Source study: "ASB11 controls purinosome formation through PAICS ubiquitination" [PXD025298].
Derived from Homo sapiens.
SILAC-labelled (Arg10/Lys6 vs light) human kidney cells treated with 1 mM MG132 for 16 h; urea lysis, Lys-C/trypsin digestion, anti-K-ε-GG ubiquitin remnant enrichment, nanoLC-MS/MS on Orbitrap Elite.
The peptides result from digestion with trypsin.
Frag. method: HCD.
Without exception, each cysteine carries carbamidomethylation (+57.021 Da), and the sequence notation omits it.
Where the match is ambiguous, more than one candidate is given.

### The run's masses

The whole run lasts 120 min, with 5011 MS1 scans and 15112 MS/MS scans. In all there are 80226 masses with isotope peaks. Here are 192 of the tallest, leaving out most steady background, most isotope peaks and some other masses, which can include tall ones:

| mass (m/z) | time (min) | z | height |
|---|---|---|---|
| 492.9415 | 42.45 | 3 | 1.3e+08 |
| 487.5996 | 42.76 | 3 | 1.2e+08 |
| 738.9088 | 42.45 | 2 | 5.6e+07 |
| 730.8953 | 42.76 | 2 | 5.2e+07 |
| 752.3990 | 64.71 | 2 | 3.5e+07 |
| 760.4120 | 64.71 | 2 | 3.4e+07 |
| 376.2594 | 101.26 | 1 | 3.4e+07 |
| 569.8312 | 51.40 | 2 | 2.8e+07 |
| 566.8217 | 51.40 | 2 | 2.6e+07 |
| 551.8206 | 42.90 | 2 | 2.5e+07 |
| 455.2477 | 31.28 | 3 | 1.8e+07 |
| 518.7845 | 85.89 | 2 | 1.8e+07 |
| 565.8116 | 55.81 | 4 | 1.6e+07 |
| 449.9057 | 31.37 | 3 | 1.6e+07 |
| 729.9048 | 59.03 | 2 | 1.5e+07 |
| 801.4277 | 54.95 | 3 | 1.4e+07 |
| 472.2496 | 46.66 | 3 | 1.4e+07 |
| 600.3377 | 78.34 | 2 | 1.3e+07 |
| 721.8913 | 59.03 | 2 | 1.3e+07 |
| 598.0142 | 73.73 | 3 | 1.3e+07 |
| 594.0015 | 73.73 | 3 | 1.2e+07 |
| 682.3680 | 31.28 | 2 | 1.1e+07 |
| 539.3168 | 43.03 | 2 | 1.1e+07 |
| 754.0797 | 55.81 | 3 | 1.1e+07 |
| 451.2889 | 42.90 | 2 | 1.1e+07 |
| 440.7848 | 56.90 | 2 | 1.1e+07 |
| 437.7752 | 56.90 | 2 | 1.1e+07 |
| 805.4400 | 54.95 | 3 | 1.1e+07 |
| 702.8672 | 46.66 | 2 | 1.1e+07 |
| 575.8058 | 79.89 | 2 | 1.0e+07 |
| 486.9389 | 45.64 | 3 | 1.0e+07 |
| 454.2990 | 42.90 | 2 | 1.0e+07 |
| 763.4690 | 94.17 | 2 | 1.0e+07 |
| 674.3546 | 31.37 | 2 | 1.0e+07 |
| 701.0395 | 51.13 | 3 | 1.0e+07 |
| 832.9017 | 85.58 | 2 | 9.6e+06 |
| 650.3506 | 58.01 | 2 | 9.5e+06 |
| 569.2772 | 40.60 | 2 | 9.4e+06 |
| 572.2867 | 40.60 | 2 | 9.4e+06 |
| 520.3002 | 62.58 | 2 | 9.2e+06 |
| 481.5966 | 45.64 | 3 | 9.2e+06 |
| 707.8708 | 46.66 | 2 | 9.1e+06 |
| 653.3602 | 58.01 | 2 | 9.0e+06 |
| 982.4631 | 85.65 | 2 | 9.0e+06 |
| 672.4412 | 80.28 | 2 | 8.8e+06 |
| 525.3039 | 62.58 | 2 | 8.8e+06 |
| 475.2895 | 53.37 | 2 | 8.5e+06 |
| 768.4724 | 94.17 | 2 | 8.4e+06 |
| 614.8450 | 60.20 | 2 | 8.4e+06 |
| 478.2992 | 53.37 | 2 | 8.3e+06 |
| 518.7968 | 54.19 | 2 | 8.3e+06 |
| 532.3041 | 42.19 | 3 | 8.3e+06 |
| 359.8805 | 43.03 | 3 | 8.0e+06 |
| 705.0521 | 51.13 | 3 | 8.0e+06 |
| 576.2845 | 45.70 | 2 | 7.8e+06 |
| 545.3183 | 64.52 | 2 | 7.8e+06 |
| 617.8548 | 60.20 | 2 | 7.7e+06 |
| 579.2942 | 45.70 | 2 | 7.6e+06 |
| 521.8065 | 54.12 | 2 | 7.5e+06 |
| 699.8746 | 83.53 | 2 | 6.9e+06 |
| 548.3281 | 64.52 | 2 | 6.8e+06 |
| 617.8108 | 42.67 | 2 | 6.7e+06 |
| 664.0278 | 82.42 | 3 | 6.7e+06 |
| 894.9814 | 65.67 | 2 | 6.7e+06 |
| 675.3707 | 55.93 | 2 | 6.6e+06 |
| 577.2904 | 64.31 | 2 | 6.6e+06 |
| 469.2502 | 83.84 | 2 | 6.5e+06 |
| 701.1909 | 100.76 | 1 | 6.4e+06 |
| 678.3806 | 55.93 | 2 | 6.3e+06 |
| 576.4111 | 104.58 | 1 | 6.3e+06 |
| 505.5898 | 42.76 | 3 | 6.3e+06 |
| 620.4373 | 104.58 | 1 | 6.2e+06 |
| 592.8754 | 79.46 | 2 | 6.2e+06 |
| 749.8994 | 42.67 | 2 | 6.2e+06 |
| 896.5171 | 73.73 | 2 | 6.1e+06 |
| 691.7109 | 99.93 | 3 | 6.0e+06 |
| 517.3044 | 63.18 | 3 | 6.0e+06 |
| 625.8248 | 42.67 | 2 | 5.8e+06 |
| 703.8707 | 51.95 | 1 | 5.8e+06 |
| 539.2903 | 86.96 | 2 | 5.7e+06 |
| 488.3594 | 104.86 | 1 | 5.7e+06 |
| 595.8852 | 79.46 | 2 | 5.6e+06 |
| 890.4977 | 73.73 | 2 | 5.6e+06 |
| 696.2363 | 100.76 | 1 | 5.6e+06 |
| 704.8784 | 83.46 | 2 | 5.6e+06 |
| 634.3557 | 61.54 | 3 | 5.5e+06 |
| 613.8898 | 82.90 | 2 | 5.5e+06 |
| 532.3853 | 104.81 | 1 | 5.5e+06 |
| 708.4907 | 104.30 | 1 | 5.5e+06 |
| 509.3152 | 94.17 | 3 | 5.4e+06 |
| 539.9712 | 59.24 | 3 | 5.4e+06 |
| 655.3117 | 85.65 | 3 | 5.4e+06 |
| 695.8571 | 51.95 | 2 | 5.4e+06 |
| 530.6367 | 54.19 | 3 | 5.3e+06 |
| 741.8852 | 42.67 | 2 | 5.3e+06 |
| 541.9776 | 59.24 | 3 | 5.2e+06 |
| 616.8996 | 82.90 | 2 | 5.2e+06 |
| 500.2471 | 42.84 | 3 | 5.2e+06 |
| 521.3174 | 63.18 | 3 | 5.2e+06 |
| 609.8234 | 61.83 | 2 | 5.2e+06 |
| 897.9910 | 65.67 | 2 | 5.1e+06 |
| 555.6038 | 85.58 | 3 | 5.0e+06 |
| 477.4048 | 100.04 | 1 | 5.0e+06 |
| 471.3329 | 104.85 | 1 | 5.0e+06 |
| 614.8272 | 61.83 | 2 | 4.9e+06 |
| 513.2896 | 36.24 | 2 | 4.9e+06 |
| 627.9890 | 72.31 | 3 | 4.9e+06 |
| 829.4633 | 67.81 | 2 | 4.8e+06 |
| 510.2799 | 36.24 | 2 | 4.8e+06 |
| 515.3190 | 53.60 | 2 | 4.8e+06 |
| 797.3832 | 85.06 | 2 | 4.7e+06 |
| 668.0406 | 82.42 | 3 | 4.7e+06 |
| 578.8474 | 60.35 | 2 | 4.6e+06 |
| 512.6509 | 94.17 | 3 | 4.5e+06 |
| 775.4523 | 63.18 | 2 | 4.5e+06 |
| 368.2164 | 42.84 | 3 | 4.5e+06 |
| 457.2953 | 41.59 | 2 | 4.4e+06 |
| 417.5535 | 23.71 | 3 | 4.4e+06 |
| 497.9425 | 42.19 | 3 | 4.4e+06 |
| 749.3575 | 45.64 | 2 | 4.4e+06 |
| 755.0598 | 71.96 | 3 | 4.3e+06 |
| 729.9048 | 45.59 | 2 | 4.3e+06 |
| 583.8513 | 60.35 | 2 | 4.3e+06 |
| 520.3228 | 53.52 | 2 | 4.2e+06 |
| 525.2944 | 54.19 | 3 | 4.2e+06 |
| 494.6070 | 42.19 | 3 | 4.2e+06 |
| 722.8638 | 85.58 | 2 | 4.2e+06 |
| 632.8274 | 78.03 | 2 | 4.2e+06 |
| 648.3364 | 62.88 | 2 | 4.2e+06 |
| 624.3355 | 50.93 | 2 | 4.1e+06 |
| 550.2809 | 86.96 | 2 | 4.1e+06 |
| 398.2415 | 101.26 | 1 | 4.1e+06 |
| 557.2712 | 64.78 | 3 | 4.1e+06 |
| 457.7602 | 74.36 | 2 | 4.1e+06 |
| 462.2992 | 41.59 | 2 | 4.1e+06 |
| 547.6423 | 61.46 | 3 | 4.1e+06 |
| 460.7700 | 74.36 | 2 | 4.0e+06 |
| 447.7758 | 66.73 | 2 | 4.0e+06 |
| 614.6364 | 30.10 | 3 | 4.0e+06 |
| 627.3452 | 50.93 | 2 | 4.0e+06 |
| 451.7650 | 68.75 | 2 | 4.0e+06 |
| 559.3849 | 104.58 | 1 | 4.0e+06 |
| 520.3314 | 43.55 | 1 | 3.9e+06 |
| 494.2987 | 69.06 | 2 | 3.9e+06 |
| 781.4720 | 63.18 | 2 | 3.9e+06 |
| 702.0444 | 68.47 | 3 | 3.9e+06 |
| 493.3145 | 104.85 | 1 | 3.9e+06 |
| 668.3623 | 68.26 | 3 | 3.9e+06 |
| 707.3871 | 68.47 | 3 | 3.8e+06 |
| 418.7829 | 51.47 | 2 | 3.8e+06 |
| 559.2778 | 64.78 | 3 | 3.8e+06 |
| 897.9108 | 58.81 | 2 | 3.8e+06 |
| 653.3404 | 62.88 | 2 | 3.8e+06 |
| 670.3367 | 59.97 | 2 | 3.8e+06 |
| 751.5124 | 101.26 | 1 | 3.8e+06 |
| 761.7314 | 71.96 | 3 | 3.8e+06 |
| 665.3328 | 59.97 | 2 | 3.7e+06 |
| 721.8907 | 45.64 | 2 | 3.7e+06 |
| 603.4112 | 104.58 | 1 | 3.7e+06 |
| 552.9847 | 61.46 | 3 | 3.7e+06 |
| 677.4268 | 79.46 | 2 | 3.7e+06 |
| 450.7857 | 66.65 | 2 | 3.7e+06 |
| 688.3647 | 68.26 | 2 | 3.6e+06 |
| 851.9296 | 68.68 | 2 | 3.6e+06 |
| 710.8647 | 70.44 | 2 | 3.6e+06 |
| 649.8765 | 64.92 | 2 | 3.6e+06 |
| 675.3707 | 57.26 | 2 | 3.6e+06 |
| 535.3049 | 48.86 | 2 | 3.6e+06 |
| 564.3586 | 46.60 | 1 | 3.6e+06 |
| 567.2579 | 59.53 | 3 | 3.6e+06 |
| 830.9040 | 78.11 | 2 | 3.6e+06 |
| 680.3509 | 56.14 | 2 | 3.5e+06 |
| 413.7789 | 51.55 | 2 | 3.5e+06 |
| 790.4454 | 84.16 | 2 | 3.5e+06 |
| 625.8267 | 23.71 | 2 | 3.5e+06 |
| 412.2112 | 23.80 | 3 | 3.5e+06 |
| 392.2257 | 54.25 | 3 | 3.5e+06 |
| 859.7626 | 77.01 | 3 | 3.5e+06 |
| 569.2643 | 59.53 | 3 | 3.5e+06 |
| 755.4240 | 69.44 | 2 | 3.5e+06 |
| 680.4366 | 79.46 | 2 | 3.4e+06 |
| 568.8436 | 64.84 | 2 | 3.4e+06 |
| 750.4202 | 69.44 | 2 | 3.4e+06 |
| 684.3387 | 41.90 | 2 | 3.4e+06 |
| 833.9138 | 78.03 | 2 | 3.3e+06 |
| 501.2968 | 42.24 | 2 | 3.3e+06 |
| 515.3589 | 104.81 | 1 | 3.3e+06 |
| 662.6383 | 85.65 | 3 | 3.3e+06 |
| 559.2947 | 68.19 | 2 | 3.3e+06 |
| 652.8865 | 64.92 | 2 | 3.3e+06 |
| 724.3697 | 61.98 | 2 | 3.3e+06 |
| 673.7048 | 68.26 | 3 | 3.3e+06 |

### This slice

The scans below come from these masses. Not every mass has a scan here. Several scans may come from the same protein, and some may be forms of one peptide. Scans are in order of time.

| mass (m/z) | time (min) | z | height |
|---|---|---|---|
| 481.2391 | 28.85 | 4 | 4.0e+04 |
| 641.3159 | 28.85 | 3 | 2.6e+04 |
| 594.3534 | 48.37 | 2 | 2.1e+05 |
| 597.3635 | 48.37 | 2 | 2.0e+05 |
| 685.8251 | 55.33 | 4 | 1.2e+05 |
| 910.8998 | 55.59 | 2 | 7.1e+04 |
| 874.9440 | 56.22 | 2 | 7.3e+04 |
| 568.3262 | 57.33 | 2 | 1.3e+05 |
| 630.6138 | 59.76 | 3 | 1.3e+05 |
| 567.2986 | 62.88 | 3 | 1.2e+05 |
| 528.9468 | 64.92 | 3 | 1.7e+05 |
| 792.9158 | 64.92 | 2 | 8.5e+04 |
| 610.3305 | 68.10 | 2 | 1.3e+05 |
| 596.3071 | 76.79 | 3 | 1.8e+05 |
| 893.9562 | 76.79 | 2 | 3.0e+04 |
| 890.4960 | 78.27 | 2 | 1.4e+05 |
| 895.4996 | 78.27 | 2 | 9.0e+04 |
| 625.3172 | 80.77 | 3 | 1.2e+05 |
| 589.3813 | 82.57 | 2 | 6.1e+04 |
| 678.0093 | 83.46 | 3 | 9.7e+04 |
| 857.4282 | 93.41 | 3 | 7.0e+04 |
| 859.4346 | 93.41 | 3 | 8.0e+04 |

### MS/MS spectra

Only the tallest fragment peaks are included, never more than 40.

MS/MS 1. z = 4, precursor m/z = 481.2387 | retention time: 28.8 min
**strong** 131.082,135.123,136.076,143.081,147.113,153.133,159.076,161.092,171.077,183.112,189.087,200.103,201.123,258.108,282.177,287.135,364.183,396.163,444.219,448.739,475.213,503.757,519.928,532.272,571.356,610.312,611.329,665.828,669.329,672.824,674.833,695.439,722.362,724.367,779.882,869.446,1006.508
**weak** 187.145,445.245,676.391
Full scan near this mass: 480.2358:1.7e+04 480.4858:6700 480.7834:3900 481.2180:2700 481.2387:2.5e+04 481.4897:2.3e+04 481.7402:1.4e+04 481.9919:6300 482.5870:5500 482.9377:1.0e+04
Annotation: 131.082 [internal SA-CO], 135.123 [y(1)-H2O], 136.076 [imm. Y], 153.133 [y(1)], 159.076 [internal SA], 161.092 [a(2)], 171.077 [b(2)-H2O], 183.112 [internal SL-H2O], 189.087 [b(2)], 200.103 [internal AQ], 201.123 [internal SL], 258.108 [b(3)-H2O], 282.177 [y(2)], 287.135 [internal SAQ], 475.213 [b(5)], 503.757 [y(8)++], 532.272 [y(4)], 610.312 [y(11)++], 665.828 [y(12)-H2O++], 669.329 [y(5)], 674.833 [y(12)++], 724.367 [y(13)++], 779.882 [y(14)-NH3++], 869.446 [y(7)], 1006.508 [y(8)]
Call: TSSAQVEGGVHSLHSYEK[Label:13C(6)] - very high, 99%

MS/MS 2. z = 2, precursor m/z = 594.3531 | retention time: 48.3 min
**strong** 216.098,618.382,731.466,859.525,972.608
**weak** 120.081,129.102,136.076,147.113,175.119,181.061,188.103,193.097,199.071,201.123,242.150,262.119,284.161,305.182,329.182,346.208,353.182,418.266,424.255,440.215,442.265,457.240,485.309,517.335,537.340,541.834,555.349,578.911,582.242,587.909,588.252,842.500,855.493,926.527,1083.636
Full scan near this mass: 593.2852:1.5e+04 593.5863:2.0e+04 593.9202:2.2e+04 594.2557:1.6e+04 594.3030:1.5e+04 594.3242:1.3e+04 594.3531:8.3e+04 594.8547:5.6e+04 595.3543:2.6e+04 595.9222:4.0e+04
Annotation: 129.102 [y(1)-H2O], 147.113 [y(1)], 188.103 [a(2)], 199.071 [b(2)-NH3], 201.123 [y(2)-NH3], 216.098 [b(2)], 242.150 [internal QL], 305.182 [y(3)], 329.182 [b(3)], 418.266 [y(4)], 440.215 [b(4)-NH3], 442.265 [internal QITV], 457.240 [b(4)], 517.335 [y(5)], 541.834 [y(10)-H2O++], 618.382 [y(6)], 731.466 [y(7)], 842.500 [y(8)-NH3], 859.525 [y(8)], 972.608 [y(9)], 1083.636 [y(10)-NH3]
Call: SQLQITVISAK - very high, 99%

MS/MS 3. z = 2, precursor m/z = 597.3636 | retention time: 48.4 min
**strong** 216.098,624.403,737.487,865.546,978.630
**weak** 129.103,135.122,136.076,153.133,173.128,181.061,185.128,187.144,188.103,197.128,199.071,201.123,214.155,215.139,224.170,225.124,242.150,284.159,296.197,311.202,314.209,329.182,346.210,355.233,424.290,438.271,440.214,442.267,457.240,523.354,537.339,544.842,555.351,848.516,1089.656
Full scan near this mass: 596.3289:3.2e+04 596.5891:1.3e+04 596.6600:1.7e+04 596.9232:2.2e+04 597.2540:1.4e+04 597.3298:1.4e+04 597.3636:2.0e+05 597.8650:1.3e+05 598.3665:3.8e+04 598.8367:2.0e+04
Compared with scan 2, this peptide measures about 6.02 Da heavier. Shared peaks include that scan's b(2), b(3) and b(4). Shifted by that mass: that scan's y(1) to 153.133, y(3) to 311.202, y(4) to 424.290, y(5) to 523.354, y(6) to 624.403.
Annotation: 135.122 [y(1)-H2O], 153.133 [y(1)], 173.128 [internal TV-CO], 187.144 [internal IT-CO], 188.103 [a(2)], 197.128 [internal IT-H2O], 199.071 [b(2)-NH3], 201.123 [internal TV], 214.155 [internal QL-CO], 215.139 [internal IT], 216.098 [b(2)], 224.170 [y(2)], 242.150 [internal QL], 296.197 [internal ITV-H2O], 311.202 [y(3)], 314.209 [internal ITV], 329.182 [b(3)], 355.233 [internal LQI], 424.290 [y(4)], 440.214 [b(4)-NH3], 442.267 [internal QITV], 457.240 [b(4)], 523.354 [y(5)], 544.842 [y(10)-H2O++], 624.403 [y(6)], 737.487 [y(7)], 848.516 [y(8)-NH3], 865.546 [y(8)], 978.630 [y(9)], 1089.656 [y(10)-NH3]
Call: SQLQITVISAK[Label:13C(6)] - very high, 99%

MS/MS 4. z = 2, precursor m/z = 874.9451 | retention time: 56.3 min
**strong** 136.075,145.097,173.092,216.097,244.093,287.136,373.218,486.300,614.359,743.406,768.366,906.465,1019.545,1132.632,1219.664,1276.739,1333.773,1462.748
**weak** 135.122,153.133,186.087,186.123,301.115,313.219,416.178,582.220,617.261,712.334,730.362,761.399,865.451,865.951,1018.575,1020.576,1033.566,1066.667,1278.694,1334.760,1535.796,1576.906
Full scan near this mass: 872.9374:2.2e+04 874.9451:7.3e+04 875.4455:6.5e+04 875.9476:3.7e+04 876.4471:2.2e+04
Annotation: 135.122 [y(1)-H2O], 136.075 [imm. Y], 145.097 [a(2)], 153.133 [y(1)], 173.092 [b(2)], 186.087 [internal AN], 216.097 [internal NE-CO], 244.093 [internal NE], 287.136 [b(3)], 301.115 [internal NEG], 373.218 [y(3)], 416.178 [b(4)], 486.300 [y(4)], 614.359 [y(5)], 712.334 [b(8)-H2O], 743.406 [y(6)], 906.465 [y(7)], 1019.545 [y(8)], 1132.632 [y(9)], 1219.664 [y(10)], 1462.748 [y(13)]
Call: TANEGGSLLYEQLGYK[Label:13C(6)] - very high, 99%

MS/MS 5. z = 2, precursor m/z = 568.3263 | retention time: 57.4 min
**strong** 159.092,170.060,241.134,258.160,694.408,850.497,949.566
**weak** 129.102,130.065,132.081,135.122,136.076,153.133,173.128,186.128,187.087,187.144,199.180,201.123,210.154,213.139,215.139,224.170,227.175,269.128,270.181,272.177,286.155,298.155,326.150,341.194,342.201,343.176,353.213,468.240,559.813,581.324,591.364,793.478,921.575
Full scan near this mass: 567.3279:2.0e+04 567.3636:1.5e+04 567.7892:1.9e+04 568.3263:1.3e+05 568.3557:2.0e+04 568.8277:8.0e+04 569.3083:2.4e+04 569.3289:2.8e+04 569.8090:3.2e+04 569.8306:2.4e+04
Annotation: 135.122 [y(1)-H2O], 153.133 [y(1)], 159.092 [imm. W], 199.180 [internal IL-CO], 224.170 [y(2)], 227.175 [internal IL], 258.160 [a(2)], 270.181 [internal GVI], 286.155 [b(2)], 342.201 [internal ILD], 343.176 [b(3)], 353.213 [y(3)], 468.240 [y(4)], 559.813 [precursor-NH3++], 581.324 [y(5)], 694.408 [y(6)], 793.478 [y(7)], 850.497 [y(8)], 949.566 [y(9)]
Call: WVGVILDEAK[Label:13C(6)] - very high, 99%

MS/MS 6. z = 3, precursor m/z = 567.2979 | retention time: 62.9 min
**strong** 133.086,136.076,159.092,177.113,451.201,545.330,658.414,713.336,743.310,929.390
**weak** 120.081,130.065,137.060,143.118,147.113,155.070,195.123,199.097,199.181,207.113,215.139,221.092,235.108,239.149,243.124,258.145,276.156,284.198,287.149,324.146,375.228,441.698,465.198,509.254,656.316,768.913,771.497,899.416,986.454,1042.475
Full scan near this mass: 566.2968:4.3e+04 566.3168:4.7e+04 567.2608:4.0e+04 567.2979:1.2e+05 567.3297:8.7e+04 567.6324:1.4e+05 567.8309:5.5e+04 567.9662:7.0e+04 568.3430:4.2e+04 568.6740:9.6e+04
Annotation: 136.076 [imm. Y], 147.113 [y(1)], 159.092 [imm. W], 221.092 [b(2)], 258.145 [y(2)-H2O], 276.156 [y(2)], 284.198 [internal IIG], 375.228 [y(3)], 465.198 [b(8)++], 545.330 [y(5)], 658.414 [y(6)], 743.310 [b(7)], 768.913 [y(14)++], 771.497 [y(7)], 929.390 [b(8)], 1042.475 [b(9)]
Call: YGEGHQAWIIGIVEK - very high, 99%

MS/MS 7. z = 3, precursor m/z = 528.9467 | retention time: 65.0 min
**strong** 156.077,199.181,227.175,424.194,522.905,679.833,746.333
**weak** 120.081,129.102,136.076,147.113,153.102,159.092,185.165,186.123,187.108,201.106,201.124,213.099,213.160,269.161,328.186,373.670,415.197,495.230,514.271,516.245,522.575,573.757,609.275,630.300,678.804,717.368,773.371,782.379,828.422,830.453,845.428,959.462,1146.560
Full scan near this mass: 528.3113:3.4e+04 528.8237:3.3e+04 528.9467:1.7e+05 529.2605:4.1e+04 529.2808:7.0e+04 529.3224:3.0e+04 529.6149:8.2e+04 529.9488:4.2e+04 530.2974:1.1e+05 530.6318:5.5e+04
Annotation: 156.077 [y(1)], 159.092 [imm. W], 185.165 [internal IV-CO], 199.181 [a(2)], 213.099 [y(2)], 213.160 [internal IV], 227.175 [b(2)], 328.186 [internal VLD], 373.670 [y(8)++], 415.197 [internal LDW], 424.194 [y(5)], 495.230 [y(6)], 514.271 [internal VLDW], 516.245 [y(10)++], 573.757 [y(11)++], 609.275 [y(7)], 630.300 [y(12)++], 679.833 [y(13)++], 746.333 [y(8)]
Call: LIVLDWVHNAPGGGH - very high, 99%

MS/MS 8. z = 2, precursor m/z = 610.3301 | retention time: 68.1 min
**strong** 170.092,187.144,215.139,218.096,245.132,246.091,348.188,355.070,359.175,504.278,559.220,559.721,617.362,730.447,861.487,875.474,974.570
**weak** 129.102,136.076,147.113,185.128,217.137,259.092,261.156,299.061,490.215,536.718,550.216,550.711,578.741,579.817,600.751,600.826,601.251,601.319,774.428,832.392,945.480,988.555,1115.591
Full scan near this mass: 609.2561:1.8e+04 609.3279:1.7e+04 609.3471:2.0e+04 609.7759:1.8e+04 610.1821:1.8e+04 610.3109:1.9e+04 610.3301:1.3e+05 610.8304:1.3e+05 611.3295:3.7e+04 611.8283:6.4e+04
Annotation: 129.102 [y(1)-H2O], 147.113 [y(1)], 217.137 [internal ML-CO], 218.096 [a(2)], 245.132 [internal ML], 246.091 [b(2)], 261.156 [y(2)], 348.188 [y(3)], 359.175 [b(3)], 490.215 [b(4)], 504.278 [y(5)], 617.362 [y(6)], 730.447 [y(7)], 861.487 [y(8)], 974.570 [y(9)]
Call: NMLMLLGVSNK - very high, 99%

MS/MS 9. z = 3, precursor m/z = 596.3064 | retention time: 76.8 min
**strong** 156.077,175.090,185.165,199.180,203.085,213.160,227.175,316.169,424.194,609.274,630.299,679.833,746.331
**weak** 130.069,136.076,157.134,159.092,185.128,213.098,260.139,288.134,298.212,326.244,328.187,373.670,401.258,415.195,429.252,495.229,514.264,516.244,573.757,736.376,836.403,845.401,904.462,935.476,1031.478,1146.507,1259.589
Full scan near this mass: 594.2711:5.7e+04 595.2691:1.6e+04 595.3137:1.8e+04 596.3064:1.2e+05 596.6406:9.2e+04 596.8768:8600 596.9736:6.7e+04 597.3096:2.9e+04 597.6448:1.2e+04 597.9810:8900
Against scan 7, this peptide measures about 202.08 Da heavier. Shared peaks include that scan's y(6), y(7), y(8), y(8)++, y(10)++, y(11)++, y(12)++ and y(13)++. Moved by the same mass: scan 7's b(2) to 429.252 (b(4) here).
Annotation: 156.077 [y(1)], 157.134 [internal AL-CO], 159.092 [imm. W], 175.090 [a(2)], 185.128 [internal AL], 185.165 [internal IV-CO], 199.180 [internal LI-CO], 203.085 [b(2)], 213.098 [y(2)], 213.160 [internal IV], 227.175 [internal LI], 298.212 [internal ALI], 316.169 [b(3)], 326.244 [internal LIV], 328.187 [internal VLD], 373.670 [y(8)++], 401.258 [a(4)], 415.195 [internal LDW], 424.194 [y(5)], 429.252 [b(4)], 495.229 [y(6)], 514.264 [internal VLDW], 516.244 [y(10)++], 573.757 [y(11)++], 609.274 [y(7)], 630.299 [y(12)++], 679.833 [y(13)++], 736.376 [y(14)++], 746.331 [y(8)], 845.401 [y(9)], 1031.478 [y(10)], 1146.507 [y(11)], 1259.589 [y(12)]
Call: MALIVLDWVHNAPGGGH - very high, 99%

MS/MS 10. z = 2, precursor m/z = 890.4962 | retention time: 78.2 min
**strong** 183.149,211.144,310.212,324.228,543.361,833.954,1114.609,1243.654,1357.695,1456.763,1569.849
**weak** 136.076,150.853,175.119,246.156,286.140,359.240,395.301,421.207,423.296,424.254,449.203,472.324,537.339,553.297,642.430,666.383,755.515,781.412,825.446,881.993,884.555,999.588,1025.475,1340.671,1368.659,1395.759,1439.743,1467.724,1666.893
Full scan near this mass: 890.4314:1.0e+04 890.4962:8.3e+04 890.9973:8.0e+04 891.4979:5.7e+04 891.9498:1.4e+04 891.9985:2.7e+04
Annotation: 175.119 [y(1)], 183.149 [a(2)], 211.144 [b(2)], 246.156 [y(2)], 310.212 [internal PIV], 324.228 [b(3)], 359.240 [y(3)], 395.301 [a(4)], 423.296 [b(4)], 424.254 [internal PIVN], 472.324 [y(4)], 537.339 [b(5)], 543.361 [y(5)], 553.297 [internal PIVNE], 642.430 [y(6)], 666.383 [b(6)], 755.515 [y(7)], 781.412 [b(7)], 825.446 [y(15)-NH3++], 833.954 [y(15)++], 884.555 [y(8)], 999.588 [y(9)], 1025.475 [b(9)], 1114.609 [y(10)], 1243.654 [y(11)], 1340.671 [y(12)-NH3], 1357.695 [y(12)], 1439.743 [y(13)-NH3], 1456.763 [y(13)], 1569.849 [y(14)], 1666.893 [y(15)]
Call: LPIVNEDDELVAIIAR - very high, 99%

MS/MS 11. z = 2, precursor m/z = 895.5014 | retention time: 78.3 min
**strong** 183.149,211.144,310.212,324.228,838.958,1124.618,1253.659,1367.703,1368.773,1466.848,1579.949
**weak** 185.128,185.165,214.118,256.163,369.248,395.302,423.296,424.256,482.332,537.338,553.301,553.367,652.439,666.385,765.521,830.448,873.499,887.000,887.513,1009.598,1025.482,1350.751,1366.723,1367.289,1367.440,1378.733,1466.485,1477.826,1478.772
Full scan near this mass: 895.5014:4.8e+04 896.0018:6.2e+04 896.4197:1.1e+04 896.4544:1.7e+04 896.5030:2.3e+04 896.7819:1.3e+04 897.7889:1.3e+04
Relative to scan 10, the neutral mass is about 10.01 Da heavier. Shared peaks include scan 10's b(2), b(3), b(4), b(5), b(6) and b(9). Shifted by that mass: scan 10's y(1) to 185.128, y(2) to 256.163, y(3) to 369.248, y(4) to 482.332, y(5) to 553.367.
Annotation: 183.149 [a(2)], 185.128 [y(1)], 211.144 [b(2)], 214.118 [internal VN], 256.163 [y(2)], 310.212 [internal PIV], 324.228 [b(3)], 369.248 [y(3)], 395.302 [a(4)], 423.296 [b(4)], 424.256 [internal PIVN], 482.332 [y(4)], 537.338 [b(5)], 553.301 [internal PIVNE], 553.367 [y(5)], 652.439 [y(6)], 666.385 [b(6)], 765.521 [y(7)], 830.448 [y(15)-NH3++], 838.958 [y(15)++], 1009.598 [y(9)], 1025.482 [b(9)], 1124.618 [y(10)], 1253.659 [y(11)], 1367.703 [y(12)]
Call: LPIVNEDDELVAIIAR[Label:13C(6)15N(4)] - very high, 99%

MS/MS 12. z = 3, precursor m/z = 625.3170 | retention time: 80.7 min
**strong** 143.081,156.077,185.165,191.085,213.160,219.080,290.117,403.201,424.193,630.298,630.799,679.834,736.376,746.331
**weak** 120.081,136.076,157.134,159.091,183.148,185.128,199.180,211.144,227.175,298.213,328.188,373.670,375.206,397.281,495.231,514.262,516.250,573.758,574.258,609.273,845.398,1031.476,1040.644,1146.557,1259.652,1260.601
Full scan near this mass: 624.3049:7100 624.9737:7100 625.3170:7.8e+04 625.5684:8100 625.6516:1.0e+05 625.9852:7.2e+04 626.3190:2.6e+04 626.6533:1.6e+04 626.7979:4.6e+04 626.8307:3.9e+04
Against scan 9, this peptide measures about 87.03 Da heavier. Shared peaks include that scan's y(8), y(8)++, y(9), y(10), y(11)++, y(12)++, y(13)++ and y(14)++. Shifted by that mass: scan 9's b(2) to 290.117 (b(3) here), b(3) to 403.201 (b(4) here).
Annotation: 156.077 [y(1)], 157.134 [internal AL-CO], 159.091 [imm. W], 185.128 [internal AL], 185.165 [internal IV-CO], 191.085 [a(2)], 199.180 [internal LI-CO], 213.160 [internal IV], 219.080 [b(2)], 227.175 [internal LI], 290.117 [b(3)], 298.213 [internal ALI], 328.188 [internal VLD], 373.670 [y(8)++], 375.206 [a(4)], 397.281 [internal ALIV], 403.201 [b(4)], 424.193 [y(5)], 495.231 [y(6)], 514.262 [internal VLDW], 573.758 [y(11)++], 574.258 [y(11)++ isotope], 609.273 [y(7)], 630.298 [y(12)++], 630.799 [y(12)++ isotope], 679.834 [y(13)++], 736.376 [y(14)++], 746.331 [y(8)], 845.398 [y(9)], 1031.476 [y(10)]
Call: SMALIVLDWVHNAPGGGH - very high, 99%

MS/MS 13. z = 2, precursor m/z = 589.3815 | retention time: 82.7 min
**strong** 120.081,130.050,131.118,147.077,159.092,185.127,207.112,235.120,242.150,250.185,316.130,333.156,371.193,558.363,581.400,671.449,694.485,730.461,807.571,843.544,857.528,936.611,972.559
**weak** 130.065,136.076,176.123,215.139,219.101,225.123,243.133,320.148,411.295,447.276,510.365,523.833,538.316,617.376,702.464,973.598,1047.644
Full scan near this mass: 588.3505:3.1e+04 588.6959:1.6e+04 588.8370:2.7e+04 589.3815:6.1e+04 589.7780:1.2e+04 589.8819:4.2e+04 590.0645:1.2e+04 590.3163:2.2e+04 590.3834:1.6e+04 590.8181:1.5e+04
Annotation: 185.127 [y(1)], 225.123 [b(2)-NH3], 242.150 [b(2)], 371.193 [b(3)], 411.295 [y(3)], 510.365 [y(4)], 523.833 [y(9)-H2O++], 581.400 [y(5)], 694.485 [y(6)], 807.571 [y(7)], 936.611 [y(8)], 1047.644 [y(9)-NH3]
Call: LQELLAVLLR[Label:13C(6)15N(4)] - very high, 99%

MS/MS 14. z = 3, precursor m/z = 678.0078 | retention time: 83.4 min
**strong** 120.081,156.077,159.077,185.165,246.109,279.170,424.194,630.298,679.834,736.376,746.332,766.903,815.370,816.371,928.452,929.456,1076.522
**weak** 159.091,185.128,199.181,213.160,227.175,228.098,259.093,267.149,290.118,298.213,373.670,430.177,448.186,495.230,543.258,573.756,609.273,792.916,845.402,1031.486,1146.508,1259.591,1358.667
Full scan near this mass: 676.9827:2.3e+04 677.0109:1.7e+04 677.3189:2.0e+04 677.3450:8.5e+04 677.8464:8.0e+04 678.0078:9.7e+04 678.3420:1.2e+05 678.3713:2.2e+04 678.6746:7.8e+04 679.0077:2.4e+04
Compared with scan 12, the neutral mass is about 158.07 Da heavier. Recurring here: scan 12's y(8), y(8)++, y(9), y(10), y(11)++, y(12)++, y(13)++ and y(14)++. Shifted by that mass: scan 12's b(3) to 448.186 (b(5) here).
Annotation: 156.077 [y(1)], 159.077 [b(2)], 159.091 [imm. W], 185.128 [internal AL], 185.165 [internal IV-CO], 199.181 [internal LI-CO], 213.160 [internal IV], 227.175 [internal LI], 228.098 [b(3)-H2O], 246.109 [b(3)], 290.118 [internal SMA], 298.213 [internal ALI], 373.670 [y(8)++], 424.194 [y(5)], 430.177 [b(5)-H2O], 448.186 [b(5)], 495.230 [y(6)], 543.258 [b(6)-H2O], 573.756 [y(11)++], 609.273 [y(7)], 630.298 [y(12)++], 679.834 [y(13)++], 736.376 [y(14)++], 746.332 [y(8)], 792.916 [y(15)++], 845.402 [y(9)], 1031.486 [y(10)], 1146.508 [y(11)], 1259.591 [y(12)], 1358.667 [y(13)]
Call: TGSMALIVLDWVHNAPGGGH - very high, 99%

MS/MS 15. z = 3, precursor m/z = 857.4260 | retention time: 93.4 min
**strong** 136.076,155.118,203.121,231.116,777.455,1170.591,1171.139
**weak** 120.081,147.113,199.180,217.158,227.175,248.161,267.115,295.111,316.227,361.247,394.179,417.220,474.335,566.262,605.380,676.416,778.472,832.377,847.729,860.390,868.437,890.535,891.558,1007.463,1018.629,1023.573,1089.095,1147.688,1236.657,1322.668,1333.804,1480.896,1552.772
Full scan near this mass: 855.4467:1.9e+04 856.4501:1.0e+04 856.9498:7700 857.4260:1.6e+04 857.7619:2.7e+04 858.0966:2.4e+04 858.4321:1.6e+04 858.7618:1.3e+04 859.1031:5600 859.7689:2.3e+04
Annotation: 120.081 [imm. F], 136.076 [imm. Y], 147.113 [y(1)], 199.180 [internal LL-CO], 203.121 [a(2)], 227.175 [internal LL], 231.116 [b(2)], 248.161 [y(2)], 267.115 [internal EH], 295.111 [internal MY], 361.247 [y(3)], 394.179 [b(3)], 417.220 [internal ITAM], 474.335 [y(4)], 605.380 [y(5)], 676.416 [y(6)], 777.455 [y(7)], 832.377 [b(14)-NH3++], 890.535 [y(8)], 1018.629 [y(9)], 1023.573 [y(18)++], 1089.095 [y(19)++], 1147.688 [y(10)], 1170.591 [y(20)++]
Call: VMYMGEEHLFSVEQITAMLLTK - very high, 99%

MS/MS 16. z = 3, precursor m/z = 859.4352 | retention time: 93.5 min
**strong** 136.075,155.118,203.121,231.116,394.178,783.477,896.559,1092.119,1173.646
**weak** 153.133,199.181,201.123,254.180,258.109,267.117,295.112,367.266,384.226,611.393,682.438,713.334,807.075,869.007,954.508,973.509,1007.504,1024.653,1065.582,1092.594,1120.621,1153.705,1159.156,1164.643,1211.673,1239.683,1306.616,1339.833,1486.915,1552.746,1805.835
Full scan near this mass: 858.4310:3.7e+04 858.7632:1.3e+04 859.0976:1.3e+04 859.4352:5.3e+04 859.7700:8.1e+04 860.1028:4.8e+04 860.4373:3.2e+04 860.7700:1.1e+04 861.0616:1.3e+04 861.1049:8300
Relative to scan 15, the neutral mass is about 6.03 Da heavier. The peaks in common include scan 15's b(2) and b(3). Moved by the same mass: scan 15's y(2) to 254.180, y(3) to 367.266, y(5) to 611.393, y(6) to 682.438, y(7) to 783.477.
Annotation: 136.075 [imm. Y], 153.133 [y(1)], 203.121 [a(2)], 231.116 [b(2)], 254.180 [y(2)], 258.109 [internal EQ], 267.117 [internal MY-CO], 295.112 [internal MY], 367.266 [y(3)], 394.178 [b(3)], 611.393 [y(5)], 682.438 [y(6)], 783.477 [y(7)], 869.007 [y(15)++], 896.559 [y(8)]
Call: VMYMGEEHLFSVEQITAMLLTK[Label:13C(6)] - very high, 99%

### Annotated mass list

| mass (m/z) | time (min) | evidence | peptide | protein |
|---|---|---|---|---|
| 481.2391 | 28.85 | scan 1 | TSSAQVEGGVHSLHSYEK[Label:13C(6)] | IMPDH2 |
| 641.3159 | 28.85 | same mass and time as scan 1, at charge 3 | TSSAQVEGGVHSLHSYEK[Label:13C(6)] | IMPDH2 |
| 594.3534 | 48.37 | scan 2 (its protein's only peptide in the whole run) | SQLQITVISAK | ITCH (rests on one peptide) |
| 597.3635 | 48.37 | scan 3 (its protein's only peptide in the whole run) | SQLQITVISAK[Label:13C(6)] | ITCH (rests on one peptide) |
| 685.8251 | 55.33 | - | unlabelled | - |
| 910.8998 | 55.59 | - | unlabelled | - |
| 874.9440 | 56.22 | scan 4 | TANEGGSLLYEQLGYK[Label:13C(6)] | SLC38A2 |
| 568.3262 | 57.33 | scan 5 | WVGVILDEAK[Label:13C(6)] | DCTN1 |
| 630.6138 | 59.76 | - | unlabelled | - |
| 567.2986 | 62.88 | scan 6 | YGEGHQAWIIGIVEK | SEPHS1 |
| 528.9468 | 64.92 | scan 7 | LIVLDWVHNAPGGGH | SLC38A2 |
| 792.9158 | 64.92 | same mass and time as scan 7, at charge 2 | LIVLDWVHNAPGGGH | SLC38A2 |
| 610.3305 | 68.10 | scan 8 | NMLMLLGVSNK | SEPHS1 |
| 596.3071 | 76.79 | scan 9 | MALIVLDWVHNAPGGGH | SLC38A2 |
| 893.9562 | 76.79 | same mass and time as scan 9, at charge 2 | MALIVLDWVHNAPGGGH | SLC38A2 |
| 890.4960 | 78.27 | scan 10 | LPIVNEDDELVAIIAR | IMPDH2 |
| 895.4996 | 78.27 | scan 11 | LPIVNEDDELVAIIAR[Label:13C(6)15N(4)] | IMPDH2 |
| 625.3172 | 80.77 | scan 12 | SMALIVLDWVHNAPGGGH | SLC38A2 |
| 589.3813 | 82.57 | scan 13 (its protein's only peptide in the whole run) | LQELLAVLLR[Label:13C(6)15N(4)] | BRF2 (rests on one peptide) |
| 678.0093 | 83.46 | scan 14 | TGSMALIVLDWVHNAPGGGH | SLC38A2 |
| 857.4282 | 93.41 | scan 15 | VMYMGEEHLFSVEQITAMLLTK | HSPH1 |
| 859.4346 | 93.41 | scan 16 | VMYMGEEHLFSVEQITAMLLTK[Label:13C(6)] | HSPH1 |

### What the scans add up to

- Scans 1, 10 and 11: 2 peptides of Inosine-5'-monophosphate dehydrogenase 2 (IMPDH2, P12268). These scans cover residues 209-224 and 494-511 of its 514 residues.
- Scans 4, 7, 9, 12 and 14: 5 peptides of Sodium-coupled neutral amino acid symporter 2 (SLC38A2, Q96QD8). These scans cover residues 125-140 and 487-506 of its 506 residues.
- Scans 6 and 8: 2 peptides of Selenide, water dikinase 1 (SEPHS1, P49903). These scans cover residues 121-131 and 345-359 of its 392 residues.